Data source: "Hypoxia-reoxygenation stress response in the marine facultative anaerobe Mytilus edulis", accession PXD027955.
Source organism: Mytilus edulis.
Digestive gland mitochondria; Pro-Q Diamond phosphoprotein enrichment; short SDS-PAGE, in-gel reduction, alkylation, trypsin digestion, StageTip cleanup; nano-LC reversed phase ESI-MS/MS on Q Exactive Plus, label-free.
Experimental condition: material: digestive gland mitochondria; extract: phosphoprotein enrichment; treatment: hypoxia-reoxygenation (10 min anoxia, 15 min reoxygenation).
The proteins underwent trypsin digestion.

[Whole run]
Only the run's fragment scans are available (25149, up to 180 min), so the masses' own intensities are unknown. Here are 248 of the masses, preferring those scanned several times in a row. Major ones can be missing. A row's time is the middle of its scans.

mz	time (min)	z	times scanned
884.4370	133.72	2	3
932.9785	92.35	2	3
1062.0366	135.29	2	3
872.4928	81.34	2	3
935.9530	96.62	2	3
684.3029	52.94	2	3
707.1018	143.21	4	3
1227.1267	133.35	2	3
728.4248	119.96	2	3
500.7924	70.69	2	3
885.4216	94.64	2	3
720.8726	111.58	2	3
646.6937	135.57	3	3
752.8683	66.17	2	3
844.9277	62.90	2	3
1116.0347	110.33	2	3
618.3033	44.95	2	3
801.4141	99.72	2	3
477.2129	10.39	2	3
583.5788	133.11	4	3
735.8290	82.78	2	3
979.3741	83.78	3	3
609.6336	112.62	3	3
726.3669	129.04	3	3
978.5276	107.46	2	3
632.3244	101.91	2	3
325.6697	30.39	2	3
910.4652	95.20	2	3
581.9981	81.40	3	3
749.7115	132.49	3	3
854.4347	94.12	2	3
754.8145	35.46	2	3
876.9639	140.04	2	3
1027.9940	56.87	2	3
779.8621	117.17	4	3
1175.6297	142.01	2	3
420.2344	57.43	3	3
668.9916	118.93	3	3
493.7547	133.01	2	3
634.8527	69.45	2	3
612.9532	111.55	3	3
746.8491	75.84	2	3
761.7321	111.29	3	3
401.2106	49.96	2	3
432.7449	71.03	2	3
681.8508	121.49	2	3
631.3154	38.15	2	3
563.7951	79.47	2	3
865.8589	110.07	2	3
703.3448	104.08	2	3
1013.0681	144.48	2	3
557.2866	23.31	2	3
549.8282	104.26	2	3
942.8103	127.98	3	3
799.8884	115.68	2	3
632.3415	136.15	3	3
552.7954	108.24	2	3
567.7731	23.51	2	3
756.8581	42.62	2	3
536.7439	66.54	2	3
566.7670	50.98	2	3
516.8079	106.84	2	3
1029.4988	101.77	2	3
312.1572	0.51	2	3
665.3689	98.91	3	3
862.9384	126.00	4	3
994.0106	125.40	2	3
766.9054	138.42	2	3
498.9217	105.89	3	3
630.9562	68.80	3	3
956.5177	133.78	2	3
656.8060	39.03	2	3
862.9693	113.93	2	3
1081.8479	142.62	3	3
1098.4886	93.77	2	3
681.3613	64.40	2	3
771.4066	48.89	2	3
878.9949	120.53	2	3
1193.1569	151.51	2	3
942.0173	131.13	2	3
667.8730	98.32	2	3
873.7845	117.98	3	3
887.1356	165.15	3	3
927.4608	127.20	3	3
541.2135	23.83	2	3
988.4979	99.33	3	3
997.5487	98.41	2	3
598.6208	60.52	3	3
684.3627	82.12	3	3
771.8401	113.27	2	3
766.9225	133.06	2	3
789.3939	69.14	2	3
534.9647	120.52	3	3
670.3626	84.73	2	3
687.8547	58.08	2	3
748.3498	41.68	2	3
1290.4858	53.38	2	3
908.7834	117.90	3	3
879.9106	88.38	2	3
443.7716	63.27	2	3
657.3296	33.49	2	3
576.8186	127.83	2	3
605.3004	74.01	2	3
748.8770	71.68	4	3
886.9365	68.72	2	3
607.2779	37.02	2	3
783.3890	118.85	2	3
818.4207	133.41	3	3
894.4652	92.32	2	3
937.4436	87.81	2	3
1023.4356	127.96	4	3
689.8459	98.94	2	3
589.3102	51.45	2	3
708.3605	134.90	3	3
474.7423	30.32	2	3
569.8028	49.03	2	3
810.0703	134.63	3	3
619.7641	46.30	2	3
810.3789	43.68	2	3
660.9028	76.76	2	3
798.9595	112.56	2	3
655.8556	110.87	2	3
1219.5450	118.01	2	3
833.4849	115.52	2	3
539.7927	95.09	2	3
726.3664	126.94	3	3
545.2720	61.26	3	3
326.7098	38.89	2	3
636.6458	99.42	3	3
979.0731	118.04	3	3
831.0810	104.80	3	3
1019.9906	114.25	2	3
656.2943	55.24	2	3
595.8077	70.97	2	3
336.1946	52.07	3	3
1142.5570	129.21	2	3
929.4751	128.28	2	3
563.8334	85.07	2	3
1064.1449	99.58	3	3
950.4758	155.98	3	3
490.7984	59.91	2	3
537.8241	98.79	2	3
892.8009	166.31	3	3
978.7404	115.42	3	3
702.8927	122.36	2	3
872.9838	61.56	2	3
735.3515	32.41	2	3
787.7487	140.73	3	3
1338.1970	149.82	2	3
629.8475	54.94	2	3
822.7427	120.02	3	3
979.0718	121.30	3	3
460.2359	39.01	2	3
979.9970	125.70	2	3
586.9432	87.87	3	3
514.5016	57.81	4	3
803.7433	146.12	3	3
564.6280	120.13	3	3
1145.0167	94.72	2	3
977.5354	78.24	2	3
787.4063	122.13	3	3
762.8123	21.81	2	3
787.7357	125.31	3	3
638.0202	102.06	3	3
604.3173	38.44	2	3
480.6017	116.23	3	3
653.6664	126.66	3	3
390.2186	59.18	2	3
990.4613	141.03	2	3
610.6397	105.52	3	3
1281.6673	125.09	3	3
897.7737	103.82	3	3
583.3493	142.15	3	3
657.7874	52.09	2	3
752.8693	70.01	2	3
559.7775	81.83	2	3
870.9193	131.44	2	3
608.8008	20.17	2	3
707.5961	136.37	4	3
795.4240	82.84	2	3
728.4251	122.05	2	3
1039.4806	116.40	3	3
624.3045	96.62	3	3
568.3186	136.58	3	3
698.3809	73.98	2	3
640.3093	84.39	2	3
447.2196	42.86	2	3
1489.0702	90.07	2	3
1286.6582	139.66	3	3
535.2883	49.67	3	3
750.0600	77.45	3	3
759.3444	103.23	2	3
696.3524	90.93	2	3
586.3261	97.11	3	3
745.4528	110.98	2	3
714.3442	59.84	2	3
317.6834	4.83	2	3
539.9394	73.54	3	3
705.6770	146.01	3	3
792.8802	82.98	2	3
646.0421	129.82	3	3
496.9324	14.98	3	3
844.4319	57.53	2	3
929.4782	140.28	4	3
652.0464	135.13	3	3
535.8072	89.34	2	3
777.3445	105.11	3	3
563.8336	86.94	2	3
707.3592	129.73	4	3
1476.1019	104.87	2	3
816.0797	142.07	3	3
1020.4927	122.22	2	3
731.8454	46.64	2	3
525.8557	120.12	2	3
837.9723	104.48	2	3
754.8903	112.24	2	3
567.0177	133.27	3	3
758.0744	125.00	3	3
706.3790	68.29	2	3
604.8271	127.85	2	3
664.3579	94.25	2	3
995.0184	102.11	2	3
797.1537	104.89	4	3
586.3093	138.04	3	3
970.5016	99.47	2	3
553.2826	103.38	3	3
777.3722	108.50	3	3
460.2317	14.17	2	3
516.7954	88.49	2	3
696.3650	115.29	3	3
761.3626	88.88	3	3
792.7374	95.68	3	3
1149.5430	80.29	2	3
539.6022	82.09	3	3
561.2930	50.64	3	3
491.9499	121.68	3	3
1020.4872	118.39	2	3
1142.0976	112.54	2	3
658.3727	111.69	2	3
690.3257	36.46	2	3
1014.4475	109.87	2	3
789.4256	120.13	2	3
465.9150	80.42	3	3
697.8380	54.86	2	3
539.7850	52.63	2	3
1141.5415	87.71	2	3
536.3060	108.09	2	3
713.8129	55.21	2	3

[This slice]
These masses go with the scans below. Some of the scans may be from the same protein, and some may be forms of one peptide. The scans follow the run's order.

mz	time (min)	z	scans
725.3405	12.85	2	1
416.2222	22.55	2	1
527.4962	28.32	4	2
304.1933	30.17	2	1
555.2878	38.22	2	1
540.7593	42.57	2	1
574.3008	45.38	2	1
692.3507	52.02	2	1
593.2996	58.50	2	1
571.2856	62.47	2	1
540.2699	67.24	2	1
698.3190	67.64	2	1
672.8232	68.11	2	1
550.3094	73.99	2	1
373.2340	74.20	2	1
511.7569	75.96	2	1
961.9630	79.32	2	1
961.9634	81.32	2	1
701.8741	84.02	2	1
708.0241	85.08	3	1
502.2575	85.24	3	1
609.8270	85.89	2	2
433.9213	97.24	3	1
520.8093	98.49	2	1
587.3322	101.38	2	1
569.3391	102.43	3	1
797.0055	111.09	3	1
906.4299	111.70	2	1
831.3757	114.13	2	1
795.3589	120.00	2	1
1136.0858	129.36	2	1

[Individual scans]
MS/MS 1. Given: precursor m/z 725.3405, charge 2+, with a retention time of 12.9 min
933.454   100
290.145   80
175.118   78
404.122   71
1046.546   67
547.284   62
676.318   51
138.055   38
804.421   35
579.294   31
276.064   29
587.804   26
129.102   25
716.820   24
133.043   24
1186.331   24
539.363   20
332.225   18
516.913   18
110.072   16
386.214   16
Assignment: C[Carbamidomethyl]DQLEKEKEDR (0.90)
From: Vigilin (MEDL_42451, A0A8S3T7P4)
Peak labels: y7 (933.45); y2 (290.15); y1 (175.12); b3 (404.12); y8 (1046.55); y4 (547.28); y5 (676.32); y6 (804.42); y9-17^2+ (579.29); b2 (276.06); y9^2+ (587.80); precursor-17^2+ (716.82); a1 (133.04)

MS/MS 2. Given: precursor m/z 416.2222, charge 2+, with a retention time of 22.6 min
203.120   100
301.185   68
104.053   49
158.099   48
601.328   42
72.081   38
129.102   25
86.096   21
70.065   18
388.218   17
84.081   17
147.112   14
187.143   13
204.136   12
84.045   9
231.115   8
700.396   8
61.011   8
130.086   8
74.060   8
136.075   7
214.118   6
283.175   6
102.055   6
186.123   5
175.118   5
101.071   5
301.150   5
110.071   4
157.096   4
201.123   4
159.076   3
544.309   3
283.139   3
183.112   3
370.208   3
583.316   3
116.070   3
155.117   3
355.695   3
Assignment: MVGGVSPGK (0.99)
From: Succinate--CoA ligase [ADP/GDP-forming] subunit alpha, mitochondrial (MEDL_16659, A0A8S3R089)
Peak labels: a2 (203.12); y3 (301.19); imm(M) (104.05); y7 (601.33); imm(V) (72.08); y1-18 (129.10); imm(P) (70.07); y4 (388.22); imm(K-17) (84.08); y1 (147.11); y2 (204.14); b2 (231.12); y8 (700.40); y1-17 (130.09); int(VGG) (214.12); y3-18 (283.18); y2-18 (186.12); int(GGVS) (301.15); int(VG) (157.10); y6 (544.31); y4-18 (370.21); y7-18 (583.32)

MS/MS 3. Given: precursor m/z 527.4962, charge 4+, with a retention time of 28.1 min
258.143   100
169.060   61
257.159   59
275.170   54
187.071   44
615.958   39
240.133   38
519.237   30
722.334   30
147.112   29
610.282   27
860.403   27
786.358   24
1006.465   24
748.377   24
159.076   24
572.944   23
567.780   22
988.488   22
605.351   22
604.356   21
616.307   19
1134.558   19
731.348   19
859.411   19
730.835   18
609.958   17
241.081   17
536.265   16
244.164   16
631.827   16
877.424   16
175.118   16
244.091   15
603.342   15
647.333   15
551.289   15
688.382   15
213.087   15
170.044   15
Assignment: unassigned

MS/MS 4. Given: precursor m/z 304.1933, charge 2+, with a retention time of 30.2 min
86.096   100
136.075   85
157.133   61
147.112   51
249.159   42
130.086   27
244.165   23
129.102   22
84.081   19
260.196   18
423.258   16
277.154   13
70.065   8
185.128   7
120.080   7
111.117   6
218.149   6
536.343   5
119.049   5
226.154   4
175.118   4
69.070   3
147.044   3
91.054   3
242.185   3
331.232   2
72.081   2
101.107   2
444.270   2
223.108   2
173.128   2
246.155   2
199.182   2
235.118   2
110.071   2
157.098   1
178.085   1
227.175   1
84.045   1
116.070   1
Assignment: unknown

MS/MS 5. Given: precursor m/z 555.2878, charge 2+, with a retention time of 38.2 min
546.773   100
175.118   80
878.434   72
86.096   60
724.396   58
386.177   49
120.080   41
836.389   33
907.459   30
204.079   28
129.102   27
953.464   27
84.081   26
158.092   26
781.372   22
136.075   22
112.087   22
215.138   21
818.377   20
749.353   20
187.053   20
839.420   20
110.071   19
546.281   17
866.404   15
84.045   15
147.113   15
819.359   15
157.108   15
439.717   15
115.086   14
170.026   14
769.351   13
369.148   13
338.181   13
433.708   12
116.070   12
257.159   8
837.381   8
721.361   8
Assignment: RNDYSLSVR (0.99)
From: Tyrosine-protein kinase (MEDL_67357, A0A8S3VDI7)
Peak labels: precursor-17^2+ (546.77); y1 (175.12); imm(L/I) (86.10); y6 (724.40); b3 (386.18); b7 (836.39); y8 (953.46); y1-17 (158.09); imm(Y) (136.08); imm(R-17) (112.09); b7-18 (818.38); b6 (749.35); y7 (839.42); precursor-18^2+ (546.28); b7-17 (819.36); y1-18 (157.11); b3-17 (369.15); y2-17 (257.16); a6 (721.36)

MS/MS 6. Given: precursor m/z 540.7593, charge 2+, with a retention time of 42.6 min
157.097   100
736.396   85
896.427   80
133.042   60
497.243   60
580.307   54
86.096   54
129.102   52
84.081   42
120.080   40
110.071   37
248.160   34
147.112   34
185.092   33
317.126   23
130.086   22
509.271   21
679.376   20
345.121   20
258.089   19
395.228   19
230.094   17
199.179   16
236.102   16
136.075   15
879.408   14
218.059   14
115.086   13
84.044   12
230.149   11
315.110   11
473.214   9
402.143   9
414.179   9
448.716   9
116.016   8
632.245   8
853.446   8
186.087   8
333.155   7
Assignment: SPC[Carbamidomethyl]GVANFTK (0.99)
From: Small ribosomal subunit protein eS19 (MEDL_41839, A0A8S3T4R2)
Peak labels: a2 (157.10); y7 (736.40); y8 (896.43); imm(C(cam)) (133.04); y9^2+ (497.24); y5 (580.31); y1-18 (129.10); imm(K-17) (84.08); imm(F) (120.08); y2 (248.16); y1 (147.11); b2 (185.09); a3 (317.13); y1-17 (130.09); y4 (509.27); y6 (679.38); b3 (345.12); int(PC[Carbamidomethyl]) (258.09); y3 (395.23); int(PC[Carbamidomethyl]-28) (230.09); y8-17 (879.41); int(C[Carbamidomethyl]G) (218.06); y2-18 (230.15); int(PC[Carbamidomethyl]G) (315.11); b4 (402.14); int(PC[Carbamidomethyl]GV) (414.18); y8^2+ (448.72); int(AN) (186.09); int(ANF) (333.16)

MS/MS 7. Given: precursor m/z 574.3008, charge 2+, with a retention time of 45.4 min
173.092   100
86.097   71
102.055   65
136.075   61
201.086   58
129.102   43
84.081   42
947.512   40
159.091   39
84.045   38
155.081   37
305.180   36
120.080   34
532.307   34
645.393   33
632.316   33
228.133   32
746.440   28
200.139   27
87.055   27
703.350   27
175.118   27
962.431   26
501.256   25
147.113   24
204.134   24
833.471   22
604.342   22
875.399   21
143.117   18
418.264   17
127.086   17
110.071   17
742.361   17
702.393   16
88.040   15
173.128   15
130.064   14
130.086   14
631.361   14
Assignment: AENSTLNLTGK (0.99)
From: Vesicle-fusing ATPase (MEDL_66060, A0A8S3VEG0)
Peak labels: a2 (173.09); imm(L/I) (86.10); imm(E) (102.06); b2 (201.09); y1-18 (129.10); imm(K-17) (84.08); y9 (947.51); imm(E-18) (84.05); y3 (305.18); y5 (532.31); y6 (645.39); y7 (746.44); imm(N) (87.06); y1 (147.11); y2 (204.13); y8 (833.47); y4 (418.26); y1-17 (130.09)

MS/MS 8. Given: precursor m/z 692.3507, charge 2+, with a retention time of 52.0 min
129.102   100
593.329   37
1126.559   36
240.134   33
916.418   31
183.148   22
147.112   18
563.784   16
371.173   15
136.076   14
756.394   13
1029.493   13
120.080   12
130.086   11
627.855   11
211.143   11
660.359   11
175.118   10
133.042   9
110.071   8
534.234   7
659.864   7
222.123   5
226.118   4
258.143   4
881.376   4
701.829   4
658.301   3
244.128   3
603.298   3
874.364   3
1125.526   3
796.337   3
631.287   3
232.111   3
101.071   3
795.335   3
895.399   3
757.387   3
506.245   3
Assignment: EKPLC[Carbamidomethyl]YPYSVK (0.99)
From: SEC63 (MEDL_59990, A0A8S3V030)
Peak labels: y1-18 (129.10); y5 (593.33); y9 (1126.56); b2-18 (240.13); y7 (916.42); int(PL-28) (183.15); y1 (147.11); y9^2+ (563.78); int(PLC[Carbamidomethyl]) (371.17); imm(Y) (136.08); y6 (756.39); y8 (1029.49); y1-17 (130.09); int(PL) (211.14); imm(C(cam)) (133.04); int(PLC[Carbamidomethyl]Y) (534.23); b2 (258.14); int(PLC[Carbamidomethyl]YP) (631.29); y8-18^2+ (506.25)

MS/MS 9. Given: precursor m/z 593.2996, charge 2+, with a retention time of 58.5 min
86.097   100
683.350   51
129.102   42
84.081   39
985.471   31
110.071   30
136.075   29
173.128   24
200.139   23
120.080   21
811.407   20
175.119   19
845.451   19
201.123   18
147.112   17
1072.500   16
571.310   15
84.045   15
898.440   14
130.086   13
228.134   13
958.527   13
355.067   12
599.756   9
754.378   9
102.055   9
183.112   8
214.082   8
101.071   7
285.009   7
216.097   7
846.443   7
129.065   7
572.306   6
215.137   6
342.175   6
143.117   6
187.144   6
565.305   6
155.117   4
Assignment: LSSSGAPYTFR (0.99)
From: Teneurin-a (MEDL_68533, A0A8S3VRM1)
Peak labels: imm(L/I) (86.10); y5 (683.35); y9 (985.47); imm(Y) (136.08); a2 (173.13); imm(F) (120.08); y7 (811.41); y1 (175.12); b2 (201.12); y10 (1072.50); y8 (898.44); b2-18 (183.11); int(GA-28) (101.07); int(SGA) (216.10); int(GA) (129.07); y5^2+ (342.18)

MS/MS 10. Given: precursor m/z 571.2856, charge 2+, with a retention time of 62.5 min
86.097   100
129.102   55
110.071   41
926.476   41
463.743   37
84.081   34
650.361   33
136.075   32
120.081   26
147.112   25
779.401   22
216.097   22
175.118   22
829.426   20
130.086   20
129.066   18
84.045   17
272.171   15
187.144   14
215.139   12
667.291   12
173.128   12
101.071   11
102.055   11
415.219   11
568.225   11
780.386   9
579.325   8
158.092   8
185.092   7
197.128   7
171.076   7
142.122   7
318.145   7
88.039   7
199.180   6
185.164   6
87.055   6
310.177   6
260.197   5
Assignment: TNFEAQIYR (0.99)
From: VWFD domain-containing protein (MEDL_49546, A0A8S3U3D5)
Peak labels: imm(L/I) (86.10); y7 (926.48); y7^2+ (463.74); y5 (650.36); imm(Y) (136.08); imm(F) (120.08); y6 (779.40); b2 (216.10); y1 (175.12); imm(E-18) (84.05); imm(Q) (101.07); imm(E) (102.06); y4 (579.33); y1-17 (158.09); imm(N) (87.06)

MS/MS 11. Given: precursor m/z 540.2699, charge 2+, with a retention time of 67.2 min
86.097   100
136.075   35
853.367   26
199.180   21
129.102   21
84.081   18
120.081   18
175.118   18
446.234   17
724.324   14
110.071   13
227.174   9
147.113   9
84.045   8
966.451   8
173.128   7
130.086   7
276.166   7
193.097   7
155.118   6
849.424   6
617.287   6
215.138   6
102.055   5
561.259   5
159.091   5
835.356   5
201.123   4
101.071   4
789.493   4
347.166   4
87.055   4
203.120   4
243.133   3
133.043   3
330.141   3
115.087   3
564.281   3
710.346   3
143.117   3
Assignment: ILEYDVGDR (0.99)
From: Teneurin-a (MEDL_68533, A0A8S3VRM1)
Peak labels: imm(L/I) (86.10); imm(Y) (136.08); y7 (853.37); a2 (199.18); y1 (175.12); y4 (446.23); y6 (724.32); b2 (227.17); imm(E-18) (84.05); y8 (966.45); int(LE-28) (215.14); imm(E) (102.06); y5 (561.26); y7-18 (835.36); y3 (347.17); int(LE) (243.13); y3-17 (330.14)

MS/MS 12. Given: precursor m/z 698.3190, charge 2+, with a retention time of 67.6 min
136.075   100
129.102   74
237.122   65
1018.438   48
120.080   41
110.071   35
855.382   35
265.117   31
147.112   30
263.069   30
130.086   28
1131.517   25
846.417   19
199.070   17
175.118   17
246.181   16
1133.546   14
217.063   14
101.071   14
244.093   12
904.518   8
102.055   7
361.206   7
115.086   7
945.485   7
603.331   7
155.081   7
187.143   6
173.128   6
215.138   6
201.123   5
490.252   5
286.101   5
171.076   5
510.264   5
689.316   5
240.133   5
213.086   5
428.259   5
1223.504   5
Assignment: TYIYSYNQMGR (0.90)
From: Teneurin-a (MEDL_68533, A0A8S3VRM1)
Peak labels: imm(Y) (136.08); a2 (237.12); y8 (1018.44); y7 (855.38); b2 (265.12); y9 (1131.52); y1 (175.12); imm(Q) (101.07); precursor-18^2+ (689.32)

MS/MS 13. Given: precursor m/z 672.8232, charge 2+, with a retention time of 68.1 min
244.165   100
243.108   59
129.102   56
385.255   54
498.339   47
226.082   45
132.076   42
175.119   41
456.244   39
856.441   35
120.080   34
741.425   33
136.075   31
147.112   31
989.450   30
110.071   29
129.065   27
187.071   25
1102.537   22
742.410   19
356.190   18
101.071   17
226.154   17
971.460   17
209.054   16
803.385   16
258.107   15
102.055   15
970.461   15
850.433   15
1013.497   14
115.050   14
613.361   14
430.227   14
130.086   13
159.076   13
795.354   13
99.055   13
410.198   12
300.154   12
Assignment: NQLGEAFEPDPK (0.99)
From: Teneurin-a (MEDL_68533, A0A8S3VRM1)
Peak labels: y2 (244.17); b2 (243.11); y1-18 (129.10); b2-17 (226.08); y4 (456.24); imm(F) (120.08); y1 (147.11); y9 (989.45); y10 (1102.54); b3 (356.19); imm(Q) (101.07); y2-18 (226.15); y7 (803.39); int(GEA) (258.11); imm(E) (102.06); y1-17 (130.09); int(LGE) (300.15)

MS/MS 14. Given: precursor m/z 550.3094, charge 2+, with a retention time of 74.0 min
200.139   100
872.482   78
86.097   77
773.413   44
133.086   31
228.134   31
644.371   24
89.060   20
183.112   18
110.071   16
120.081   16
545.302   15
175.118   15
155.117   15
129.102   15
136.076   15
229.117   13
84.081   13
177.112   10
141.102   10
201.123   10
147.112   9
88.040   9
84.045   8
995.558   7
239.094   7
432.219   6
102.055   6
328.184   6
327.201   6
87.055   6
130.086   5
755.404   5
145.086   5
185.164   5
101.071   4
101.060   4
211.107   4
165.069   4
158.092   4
Assignment: NIVEVIQER (0.99)
From: Uncharacterized protein (MEDL_64518, A0A8S3V558)
Peak labels: a2 (200.14); y7 (872.48); imm(L/I) (86.10); y6 (773.41); b2 (228.13); y5 (644.37); y4 (545.30); y1 (175.12); int(VE) (229.12); int(VE-28) (201.12); imm(E-18) (84.05); y3 (432.22); imm(E) (102.06); int(VEV) (328.18); b3 (327.20); a1 (87.06); y6-18 (755.40); imm(Q) (101.07); b2-17 (211.11); y1-17 (158.09)

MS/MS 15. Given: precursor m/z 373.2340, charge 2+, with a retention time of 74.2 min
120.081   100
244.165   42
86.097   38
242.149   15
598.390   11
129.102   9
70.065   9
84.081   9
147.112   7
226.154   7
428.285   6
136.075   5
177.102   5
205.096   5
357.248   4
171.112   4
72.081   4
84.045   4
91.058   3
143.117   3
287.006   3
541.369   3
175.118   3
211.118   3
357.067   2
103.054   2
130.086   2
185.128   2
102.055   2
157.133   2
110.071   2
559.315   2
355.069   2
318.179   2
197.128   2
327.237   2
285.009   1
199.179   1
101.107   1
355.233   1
Assignment: FGIALPK (0.99)
From: SEC63 (MEDL_59990, A0A8S3V030)
Peak labels: imm(F) (120.08); y2 (244.17); imm(L/I) (86.10); int(GIA) (242.15); y6 (598.39); y1-18 (129.10); imm(P) (70.07); imm(K-17) (84.08); y1 (147.11); y2-18 (226.15); y4 (428.29); a2 (177.10); b2 (205.10); y3 (357.25); int(GI) (171.11); int(GI-28) (143.12); y5 (541.37); y1-17 (130.09); int(IA) (185.13); int(IA-28) (157.13); b3 (318.18); imm(K) (101.11); int(GIAL) (355.23)

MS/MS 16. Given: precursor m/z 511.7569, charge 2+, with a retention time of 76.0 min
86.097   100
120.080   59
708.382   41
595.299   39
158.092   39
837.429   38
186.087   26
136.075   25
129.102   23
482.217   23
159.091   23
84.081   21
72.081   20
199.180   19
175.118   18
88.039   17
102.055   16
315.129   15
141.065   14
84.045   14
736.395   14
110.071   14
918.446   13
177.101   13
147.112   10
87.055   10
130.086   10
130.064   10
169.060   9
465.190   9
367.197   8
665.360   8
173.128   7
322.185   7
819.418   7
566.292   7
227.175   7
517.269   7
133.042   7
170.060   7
Assignment: NAEILC[Carbamidomethyl]FR (0.99)
From: Ubiquitin-like modifier-activating enzyme ATG7 (MEDL_31992, A0A8S3S9Q4)
Peak labels: imm(L/I) (86.10); imm(F) (120.08); y5 (708.38); y4 (595.30); a2 (158.09); y6 (837.43); b2 (186.09); y3 (482.22); int(IL-28) (199.18); y1 (175.12); imm(E) (102.06); b3 (315.13); imm(E-18) (84.05); a1 (87.06); b2-17 (169.06); y3-17 (465.19); y2 (322.19); y6-18 (819.42); int(IL) (227.18); imm(C(cam)) (133.04)

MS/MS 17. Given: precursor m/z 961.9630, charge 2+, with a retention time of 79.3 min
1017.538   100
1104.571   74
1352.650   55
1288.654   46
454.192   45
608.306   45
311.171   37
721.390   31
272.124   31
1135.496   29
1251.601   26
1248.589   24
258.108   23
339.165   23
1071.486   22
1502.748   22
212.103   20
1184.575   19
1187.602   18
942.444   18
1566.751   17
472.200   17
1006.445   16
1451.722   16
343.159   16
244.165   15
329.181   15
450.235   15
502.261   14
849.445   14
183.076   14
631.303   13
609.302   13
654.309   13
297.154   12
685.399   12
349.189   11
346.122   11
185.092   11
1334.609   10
Assignment: EAGVDVTM[Oxidation]SPAQLGTTMAK (0.99)
From: Succinate--CoA ligase [ADP/GDP-forming] subunit alpha, mitochondrial (MEDL_16659, A0A8S3R089)
Peak labels: y10 (1017.54); y11 (1104.57); y13 (1352.65); y13-64 (1288.65); b5-18 (454.19); y6 (608.31); y7 (721.39); int(GVD) (272.12); y12 (1251.60); b3 (258.11); b4-18 (339.17); y15-64 (1502.75); y12-64 (1187.60); y15 (1566.75); b5 (472.20); y14 (1451.72); int(AGVD) (343.16); y4 (450.24); y8 (849.45); b2-18 (183.08); b7-18 (654.31); int(PAQ) (297.15); y3 (349.19); int(SP) (185.09)
Probably mixed in: TTTDEQLEDM[Oxidation]LESGNPK (2+, m/z 962.43): y2 (244.17); y5 (502.26); y6 (631.30); y9 (1006.45); y10 (1135.50)

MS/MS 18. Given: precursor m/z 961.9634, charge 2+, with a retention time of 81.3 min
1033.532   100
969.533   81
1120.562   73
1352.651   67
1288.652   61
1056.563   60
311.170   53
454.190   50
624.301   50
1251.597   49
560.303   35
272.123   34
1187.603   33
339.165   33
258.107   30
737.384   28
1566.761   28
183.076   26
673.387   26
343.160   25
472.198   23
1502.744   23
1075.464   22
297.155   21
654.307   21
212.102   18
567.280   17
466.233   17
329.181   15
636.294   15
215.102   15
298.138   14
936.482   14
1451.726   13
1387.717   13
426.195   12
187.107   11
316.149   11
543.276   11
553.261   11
The same precursor as scan 17, but 2 min later. A modification may sit on another residue here, which would move the fragments between the two sites. Shared peaks include that scan's b3, b5, y12, y13, y14 and y15.
Assignment: EAGVDVTMSPAQLGTTM[Oxidation]AK (0.99)
From: Succinate--CoA ligase [ADP/GDP-forming] subunit alpha, mitochondrial (MEDL_16659, A0A8S3R089)
Peak labels: y10 (1033.53); y10-64 (969.53); y11 (1120.56); y13 (1352.65); y13-64 (1288.65); y11-64 (1056.56); b5-18 (454.19); y6 (624.30); y12 (1251.60); y6-64 (560.30); int(GVD) (272.12); y12-64 (1187.60); b4-18 (339.17); b3 (258.11); y7 (737.38); y15 (1566.76); b2-18 (183.08); y7-64 (673.39); int(AGVD) (343.16); b5 (472.20); y15-64 (1502.74); int(PAQ) (297.16); b7-18 (654.31); y5 (567.28); y4 (466.23); int(VD) (215.10); int(DVT-18) (298.14); y9 (936.48); y14 (1451.73); y14-64 (1387.72); int(VD-28) (187.11); int(DVT) (316.15); b6-18 (553.26)

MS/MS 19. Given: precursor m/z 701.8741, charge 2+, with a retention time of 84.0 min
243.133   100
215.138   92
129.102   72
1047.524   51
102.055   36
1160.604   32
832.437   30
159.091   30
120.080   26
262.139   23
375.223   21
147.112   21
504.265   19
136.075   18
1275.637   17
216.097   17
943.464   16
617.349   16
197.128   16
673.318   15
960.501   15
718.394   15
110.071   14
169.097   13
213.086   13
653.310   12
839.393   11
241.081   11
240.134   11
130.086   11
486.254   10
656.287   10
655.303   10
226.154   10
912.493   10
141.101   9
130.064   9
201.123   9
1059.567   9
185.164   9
Assignment: LELSQNTLEIDK (0.99)
From: SEC63 (MEDL_59990, A0A8S3V030)
Peak labels: b2 (243.13); a2 (215.14); y1-18 (129.10); y9 (1047.52); imm(E) (102.06); y10 (1160.60); y7 (832.44); y2 (262.14); y3 (375.22); y1 (147.11); y4 (504.27); int(SQ) (216.10); y8-17 (943.46); y5 (617.35); y8 (960.50); y6 (718.39); y1-17 (130.09); y4-18 (486.25); int(LS) (201.12)

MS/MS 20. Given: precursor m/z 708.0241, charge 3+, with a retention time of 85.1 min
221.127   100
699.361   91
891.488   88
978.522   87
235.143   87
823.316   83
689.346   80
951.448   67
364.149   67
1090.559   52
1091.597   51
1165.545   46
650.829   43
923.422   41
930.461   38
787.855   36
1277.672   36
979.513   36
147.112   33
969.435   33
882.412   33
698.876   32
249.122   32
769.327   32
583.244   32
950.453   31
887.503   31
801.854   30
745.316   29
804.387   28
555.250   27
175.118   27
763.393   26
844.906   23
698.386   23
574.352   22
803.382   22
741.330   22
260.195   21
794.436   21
Assignment: VYDTATGHWISPGYSQVLK (0.99)
From: Teneurin-a (MEDL_68533, A0A8S3VRM1)
Peak labels: y12-17^2+ (699.36); y8 (891.49); y9 (978.52); a2 (235.14); y10 (1091.60); b17-17^2+ (923.42); y17^2+ (930.46); y11 (1277.67); y1 (147.11); y5 (574.35); y2 (260.20); y7 (794.44)

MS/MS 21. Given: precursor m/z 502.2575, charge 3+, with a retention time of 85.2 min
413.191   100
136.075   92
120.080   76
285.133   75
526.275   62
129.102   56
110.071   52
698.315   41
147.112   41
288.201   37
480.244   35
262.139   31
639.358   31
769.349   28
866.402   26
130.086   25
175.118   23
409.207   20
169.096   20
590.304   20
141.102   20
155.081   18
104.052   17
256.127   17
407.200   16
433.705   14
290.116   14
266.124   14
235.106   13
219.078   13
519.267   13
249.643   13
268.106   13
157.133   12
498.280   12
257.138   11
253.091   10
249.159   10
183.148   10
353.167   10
Assignment: FHQLLPASMAFDK (0.99)
From: Ubiquitin-like modifier-activating enzyme ATG7 (MEDL_31992, A0A8S3S9Q4)
Peak labels: b3 (413.19); imm(F) (120.08); b2 (285.13); b4 (526.28); y1-18 (129.10); imm(H) (110.07); y6 (698.32); y1 (147.11); y4 (480.24); y2 (262.14); b5 (639.36); y7 (769.35); y8 (866.40); y1-17 (130.09); y3 (409.21); int(PA) (169.10); int(PA-28) (141.10); imm(M) (104.05); int(PAS) (256.13); y8^2+ (433.71); int(ASM) (290.12); int(HQ) (266.12); int(SM) (219.08); a4 (498.28); a2 (257.14)

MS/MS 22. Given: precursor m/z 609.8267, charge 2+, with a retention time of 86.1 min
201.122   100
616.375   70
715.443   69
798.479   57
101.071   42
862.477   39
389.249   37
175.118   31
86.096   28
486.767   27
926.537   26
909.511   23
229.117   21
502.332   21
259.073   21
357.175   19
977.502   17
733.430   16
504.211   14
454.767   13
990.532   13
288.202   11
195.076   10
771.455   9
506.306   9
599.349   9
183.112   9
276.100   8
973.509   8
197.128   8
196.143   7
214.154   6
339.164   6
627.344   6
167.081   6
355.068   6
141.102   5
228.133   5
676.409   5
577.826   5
Assignment: QLDEGGIFIAR (0.99)
From: Tyrosine-protein kinase (MEDL_67357, A0A8S3VDI7)
Peak labels: a1 (101.07); y8 (862.48); y1 (175.12); imm(L/I) (86.10); b3 (357.18); y9 (977.50); y7 (733.43); y4 (506.31); a2 (214.15); b3-18 (339.16); int(GGI) (228.13); y6 (676.41)
Probably mixed in: DLQM[Oxidation]VNITLR (2+, m/z 609.83): b2 (229.12); y2 (288.20); y3 (389.25); y4 (502.33); b4 (504.21); y5 (616.38); y6 (715.44); y8 (990.53)

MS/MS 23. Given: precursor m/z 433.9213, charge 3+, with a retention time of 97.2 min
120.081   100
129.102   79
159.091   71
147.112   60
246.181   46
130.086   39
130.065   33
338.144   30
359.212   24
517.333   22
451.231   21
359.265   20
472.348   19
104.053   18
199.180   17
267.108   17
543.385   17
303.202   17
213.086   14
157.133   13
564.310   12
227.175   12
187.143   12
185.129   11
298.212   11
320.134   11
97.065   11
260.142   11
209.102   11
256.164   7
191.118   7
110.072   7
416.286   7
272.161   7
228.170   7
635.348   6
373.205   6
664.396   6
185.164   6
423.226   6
Assignment: MKVPDWAIIVK (0.99)
From: Small ribosomal subunit protein eS19 (MEDL_41839, A0A8S3T4R2)
Peak labels: y1-18 (129.10); imm(W) (159.09); y1 (147.11); y2 (246.18); y1-17 (130.09); b3 (359.21); y3 (359.27); y4 (472.35); imm(M) (104.05); y5 (543.39); int(AII) (298.21); b2 (260.14); y2-18 (228.17)

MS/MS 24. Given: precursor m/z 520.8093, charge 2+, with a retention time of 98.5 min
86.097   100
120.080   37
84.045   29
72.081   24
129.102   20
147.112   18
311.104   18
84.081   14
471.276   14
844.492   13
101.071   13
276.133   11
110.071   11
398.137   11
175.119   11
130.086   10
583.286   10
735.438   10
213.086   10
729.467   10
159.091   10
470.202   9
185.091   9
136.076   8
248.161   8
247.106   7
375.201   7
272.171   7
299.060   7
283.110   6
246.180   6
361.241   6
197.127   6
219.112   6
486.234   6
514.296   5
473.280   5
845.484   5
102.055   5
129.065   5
Assignment: VPDWAIIVK (0.99)
From: Small ribosomal subunit protein eS19 (MEDL_41839, A0A8S3T4R2)
Peak labels: imm(L/I) (86.10); imm(V) (72.08); y1-18 (129.10); y1 (147.11); imm(K-17) (84.08); y8^2+ (471.28); y7 (844.49); y1-17 (130.09); int(PDWAI) (583.29); int(PD) (213.09); y6 (729.47); imm(W) (159.09); int(PDWA) (470.20); int(PD-28) (185.09); y2 (246.18); b2 (197.13); int(DWAI) (486.23)

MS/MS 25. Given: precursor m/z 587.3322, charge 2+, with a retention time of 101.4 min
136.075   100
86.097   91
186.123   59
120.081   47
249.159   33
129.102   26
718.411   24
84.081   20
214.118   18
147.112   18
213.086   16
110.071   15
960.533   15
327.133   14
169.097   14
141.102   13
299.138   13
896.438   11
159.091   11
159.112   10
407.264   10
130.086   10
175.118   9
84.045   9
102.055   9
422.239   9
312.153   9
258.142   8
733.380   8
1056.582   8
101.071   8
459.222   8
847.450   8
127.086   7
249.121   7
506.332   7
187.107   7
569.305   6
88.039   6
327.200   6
Assignment: NVLEPDVFLK (0.99)
From: TSG101 (MEDL_51850, A0A8S3U9Q1)
Peak labels: imm(L/I) (86.10); a2 (186.12); imm(F) (120.08); y1-18 (129.10); y6 (718.41); imm(K-17) (84.08); b2 (214.12); y1 (147.11); int(PD) (213.09); y8 (960.53); y3 (407.26); y1-17 (130.09); imm(E-18) (84.05); imm(E) (102.06); int(PDV) (312.15); int(PDVF) (459.22); y7 (847.45); y4 (506.33); imm(D) (88.04); b3 (327.20)

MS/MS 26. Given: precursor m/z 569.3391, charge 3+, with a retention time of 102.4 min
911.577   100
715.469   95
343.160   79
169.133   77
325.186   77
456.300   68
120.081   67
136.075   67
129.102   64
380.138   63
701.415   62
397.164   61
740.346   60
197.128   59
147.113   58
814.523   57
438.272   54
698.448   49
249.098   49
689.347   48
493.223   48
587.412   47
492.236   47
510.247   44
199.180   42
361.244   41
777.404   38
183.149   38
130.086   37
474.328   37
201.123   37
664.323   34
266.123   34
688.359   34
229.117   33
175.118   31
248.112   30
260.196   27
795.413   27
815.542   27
Assignment: QHMLITAPVQILTLK (0.99)
From: SEC63 (MEDL_59990, A0A8S3V030)
Peak labels: y6 (715.47); int(PV-28) (169.13); int(PVQ) (325.19); y8^2+ (456.30); y1-18 (129.10); b3-17 (380.14); b3 (397.16); int(PV) (197.13); y1 (147.11); int(PVQI) (438.27); y6-17 (698.45); b2-17 (249.10); b4-17 (493.22); y5 (587.41); b4-18 (492.24); b4 (510.25); y3 (361.24); b7-18 (777.40); y1-17 (130.09); y4 (474.33); b2 (266.12); b2-18 (248.11); y2 (260.20); b7 (795.41)

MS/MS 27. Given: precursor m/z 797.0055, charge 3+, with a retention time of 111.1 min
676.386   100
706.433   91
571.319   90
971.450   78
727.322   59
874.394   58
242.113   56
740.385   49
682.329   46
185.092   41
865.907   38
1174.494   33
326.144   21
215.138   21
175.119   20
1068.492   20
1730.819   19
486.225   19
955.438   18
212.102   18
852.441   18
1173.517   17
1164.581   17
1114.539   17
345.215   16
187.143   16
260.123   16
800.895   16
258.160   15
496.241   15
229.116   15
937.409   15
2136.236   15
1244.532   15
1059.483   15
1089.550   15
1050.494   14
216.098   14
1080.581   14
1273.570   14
Assignment: TADSNYETNFADSPFGSSFSDK selected as M+2 (0.85) or something else (0.15)
From: Uncharacterized protein (MEDL_64518, A0A8S3V558)
Peak labels: y9 (971.45); y7 (727.32); y8 (874.39); y9^2+ (486.23); y11 (1173.52); a3 (260.12); y4 (496.24); y12 (1244.53)

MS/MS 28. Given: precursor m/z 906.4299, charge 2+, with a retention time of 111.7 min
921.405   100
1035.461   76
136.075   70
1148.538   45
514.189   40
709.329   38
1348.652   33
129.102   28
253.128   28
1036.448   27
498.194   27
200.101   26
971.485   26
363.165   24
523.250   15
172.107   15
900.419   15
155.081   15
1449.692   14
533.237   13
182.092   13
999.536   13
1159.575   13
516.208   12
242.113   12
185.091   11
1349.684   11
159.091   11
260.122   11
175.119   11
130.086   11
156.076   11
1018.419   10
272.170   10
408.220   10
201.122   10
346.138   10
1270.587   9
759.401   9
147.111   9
Assignment: QAYTSIINPDWDFNK (0.99)
From: Vesicle-fusing ATPase (MEDL_66060, A0A8S3VEG0)
Peak labels: y7 (921.41); y8 (1035.46); imm(Y) (136.08); y9 (1148.54); int(PDWD) (514.19); y5 (709.33); y11 (1348.65); y1-18 (129.10); b2 (200.10); b9-17 (971.49); b3 (363.17); y4 (523.25); a2 (172.11); y12 (1449.69); b5-18 (533.24); b2-18 (182.09); imm(W) (159.09); y1-17 (130.09); y8-17 (1018.42); y3 (408.22); int(SI) (201.12); b3-17 (346.14); b7-18 (759.40); y1 (147.11)

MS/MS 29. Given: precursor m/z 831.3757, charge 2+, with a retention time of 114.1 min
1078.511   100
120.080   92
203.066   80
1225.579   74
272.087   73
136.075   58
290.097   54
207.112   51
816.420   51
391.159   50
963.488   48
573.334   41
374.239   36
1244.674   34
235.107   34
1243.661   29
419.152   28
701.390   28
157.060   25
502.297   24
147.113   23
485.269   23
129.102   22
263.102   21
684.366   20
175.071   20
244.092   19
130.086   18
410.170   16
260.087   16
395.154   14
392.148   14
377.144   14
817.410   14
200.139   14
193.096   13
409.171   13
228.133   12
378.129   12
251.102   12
Assignment: SDSFFDFDQAQNIK (0.99)
From: SEC63 (MEDL_59990, A0A8S3V030)
Peak labels: y9 (1078.51); imm(F) (120.08); b2 (203.07); y10 (1225.58); b3-18 (272.09); b3 (290.10); int(SF-28) (207.11); y7 (816.42); int(FDQ) (391.16); y8 (963.49); y5 (573.33); y3 (374.24); int(SF) (235.11); b4-18 (419.15); y6 (701.39); y4 (502.30); y1 (147.11); y4-17 (485.27); y1-18 (129.10); int(FD) (263.10); y6-17 (684.37); a2 (175.07); int(DQ) (244.09); y1-17 (130.09); int(FFD) (410.17); int(NI-28) (200.14); int(NI) (228.13); int(DFD) (378.13)

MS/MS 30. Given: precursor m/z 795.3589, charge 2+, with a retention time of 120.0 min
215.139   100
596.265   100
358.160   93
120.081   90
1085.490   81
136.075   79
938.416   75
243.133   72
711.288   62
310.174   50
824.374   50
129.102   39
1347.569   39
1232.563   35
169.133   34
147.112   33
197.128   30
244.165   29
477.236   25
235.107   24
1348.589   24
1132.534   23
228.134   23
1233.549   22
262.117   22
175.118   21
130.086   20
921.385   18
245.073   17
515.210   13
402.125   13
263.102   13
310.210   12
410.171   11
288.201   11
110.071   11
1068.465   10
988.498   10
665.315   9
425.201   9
Assignment: LEDFFNLDGNDYK (0.99)
From: Tyrosine-protein kinase (MEDL_67357, A0A8S3VDI7)
Peak labels: a2 (215.14); y5 (596.27); b3 (358.16); imm(F) (120.08); y9 (1085.49); imm(Y) (136.08); y8 (938.42); b2 (243.13); y6 (711.29); y2 (310.17); y7 (824.37); y1-18 (129.10); y11 (1347.57); y10 (1232.56); y1 (147.11); int(DF-28) (235.11); int(NL) (228.13); int(FN) (262.12); y1-17 (130.09); y8-17 (921.39); int(ED) (245.07); int(DGND) (402.13); int(DF) (263.10); int(DFF) (410.17); y9-17 (1068.47); y3 (425.20)

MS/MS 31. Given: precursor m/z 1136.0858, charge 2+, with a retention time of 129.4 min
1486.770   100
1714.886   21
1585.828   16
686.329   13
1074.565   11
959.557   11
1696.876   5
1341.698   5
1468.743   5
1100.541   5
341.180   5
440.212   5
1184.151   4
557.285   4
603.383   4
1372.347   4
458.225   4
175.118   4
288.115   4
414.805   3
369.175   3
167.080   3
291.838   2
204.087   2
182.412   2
Assignment: ETGVAVEVPSLDDNIETITLR (0.90)
From: Vigilin (MEDL_42451, A0A8S3T7P4)
Peak labels: y13 (1486.77); y15 (1714.89); y14 (1585.83); b7 (686.33); y9 (1074.57); y8 (959.56); y15-18 (1696.88); y13-18 (1468.74); b5-18 (440.21); b6 (557.29); y5 (603.38); b5 (458.23); y1 (175.12); b3 (288.12); b4-18 (369.18)

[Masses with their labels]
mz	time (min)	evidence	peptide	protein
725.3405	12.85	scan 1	C[Carbamidomethyl]DQLEKEKEDR	Vigilin (A0A8S3T7P4)
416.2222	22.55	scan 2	MVGGVSPGK	Succinate--CoA ligase [ADP/GDP-forming] subunit alpha, mitochondrial (A0A8S3R089)
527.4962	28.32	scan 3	unknown	-
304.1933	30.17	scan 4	unknown	-
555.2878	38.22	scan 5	RNDYSLSVR	Tyrosine-protein kinase (A0A8S3VDI7)
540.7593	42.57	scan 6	SPC[Carbamidomethyl]GVANFTK	Small ribosomal subunit protein eS19 (A0A8S3T4R2)
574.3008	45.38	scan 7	AENSTLNLTGK	Vesicle-fusing ATPase (A0A8S3VEG0)
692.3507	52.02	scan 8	EKPLC[Carbamidomethyl]YPYSVK	SEC63 (A0A8S3V030)
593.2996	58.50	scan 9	LSSSGAPYTFR	Teneurin-a (A0A8S3VRM1)
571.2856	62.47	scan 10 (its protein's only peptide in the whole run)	TNFEAQIYR	VWFD domain-containing protein (A0A8S3U3D5) (rests on one peptide)
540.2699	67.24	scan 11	ILEYDVGDR	Teneurin-a (A0A8S3VRM1)
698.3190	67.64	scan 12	TYIYSYNQMGR	Teneurin-a (A0A8S3VRM1)
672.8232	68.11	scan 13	NQLGEAFEPDPK	Teneurin-a (A0A8S3VRM1)
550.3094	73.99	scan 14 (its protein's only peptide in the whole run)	NIVEVIQER	Uncharacterized protein (A0A8S3V558) (rests on one peptide)
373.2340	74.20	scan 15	FGIALPK	SEC63 (A0A8S3V030)
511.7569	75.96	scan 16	NAEILC[Carbamidomethyl]FR	Ubiquitin-like modifier-activating enzyme ATG7 (A0A8S3S9Q4)
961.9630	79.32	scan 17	EAGVDVTM[Oxidation]SPAQLGTTMAK	Succinate--CoA ligase [ADP/GDP-forming] subunit alpha, mitochondrial (A0A8S3R089)
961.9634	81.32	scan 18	EAGVDVTMSPAQLGTTM[Oxidation]AK	Succinate--CoA ligase [ADP/GDP-forming] subunit alpha, mitochondrial (A0A8S3R089)
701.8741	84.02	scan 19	LELSQNTLEIDK	SEC63 (A0A8S3V030)
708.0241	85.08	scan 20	VYDTATGHWISPGYSQVLK	Teneurin-a (A0A8S3VRM1)
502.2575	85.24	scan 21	FHQLLPASMAFDK	Ubiquitin-like modifier-activating enzyme ATG7 (A0A8S3S9Q4)
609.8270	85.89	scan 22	QLDEGGIFIAR	Tyrosine-protein kinase (A0A8S3VDI7)
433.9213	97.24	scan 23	MKVPDWAIIVK	Small ribosomal subunit protein eS19 (A0A8S3T4R2)
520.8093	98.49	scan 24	VPDWAIIVK	Small ribosomal subunit protein eS19 (A0A8S3T4R2)
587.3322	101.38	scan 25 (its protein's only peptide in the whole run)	NVLEPDVFLK	TSG101 (A0A8S3U9Q1) (rests on one peptide)
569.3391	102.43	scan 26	QHMLITAPVQILTLK	SEC63 (A0A8S3V030)
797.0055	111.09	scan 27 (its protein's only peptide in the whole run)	TADSNYETNFADSPFGSSFSDK selected as M+2	Uncharacterized protein (A0A8S3V558) (rests on one peptide)
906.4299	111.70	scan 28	QAYTSIINPDWDFNK	Vesicle-fusing ATPase (A0A8S3VEG0)
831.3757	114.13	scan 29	SDSFFDFDQAQNIK	SEC63 (A0A8S3V030)
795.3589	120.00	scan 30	LEDFFNLDGNDYK	Tyrosine-protein kinase (A0A8S3VDI7)
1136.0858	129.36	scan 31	ETGVAVEVPSLDDNIETITLR	Vigilin (A0A8S3T7P4)

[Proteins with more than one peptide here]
- Scans 1 and 31: 2 peptides of Vigilin (MEDL_42451, A0A8S3T7P4). These scans cover residues 310-330 and 924-934 of its 1156 residues.
- Scans 2, 17 and 18: 2 peptides of Succinate--CoA ligase [ADP/GDP-forming] subunit alpha, mitochondrial (MEDL_16659, A0A8S3R089). These scans cover residues 62-70 and 300-318 of its 325 residues.
- Scans 5, 22 and 30: 3 peptides of Tyrosine-protein kinase (MEDL_67357, A0A8S3VDI7). These scans cover residues 171-179, 191-201 and 505-517 of its 523 residues.
- Scans 6, 23 and 24: 3 peptides of Small ribosomal subunit protein eS19 (MEDL_41839, A0A8S3T4R2). These scans cover residues 69-79 and 109-118 of its 191 residues.
- Scans 7 and 28: 2 peptides of Vesicle-fusing ATPase (MEDL_66060, A0A8S3VEG0). These scans cover residues 202-212 and 217-231 of its 754 residues.
- Scans 8, 15, 19, 26 and 29: 5 peptides of SEC63 (MEDL_59990, A0A8S3V030). These scans cover residues 176-182, 291-301, 313-324, 671-685 and 711-724 of its 765 residues.
- Scans 9, 11, 12, 13 and 20: 5 peptides of Teneurin-a (MEDL_68533, A0A8S3VRM1). These scans cover residues 985-996, 1686-1696, 1945-1955, 2264-2272 and 2446-2464 of its 2783 residues.
- Scans 14 and 27: 2 peptides of Uncharacterized protein (MEDL_64518, A0A8S3V558). These scans cover residues 58-79 and 145-153 of its 271 residues.
- Scans 16 and 21: 2 peptides of Ubiquitin-like modifier-activating enzyme ATG7 (MEDL_31992, A0A8S3S9Q4). These scans cover residues 89-96 and 448-460 of its 523 residues.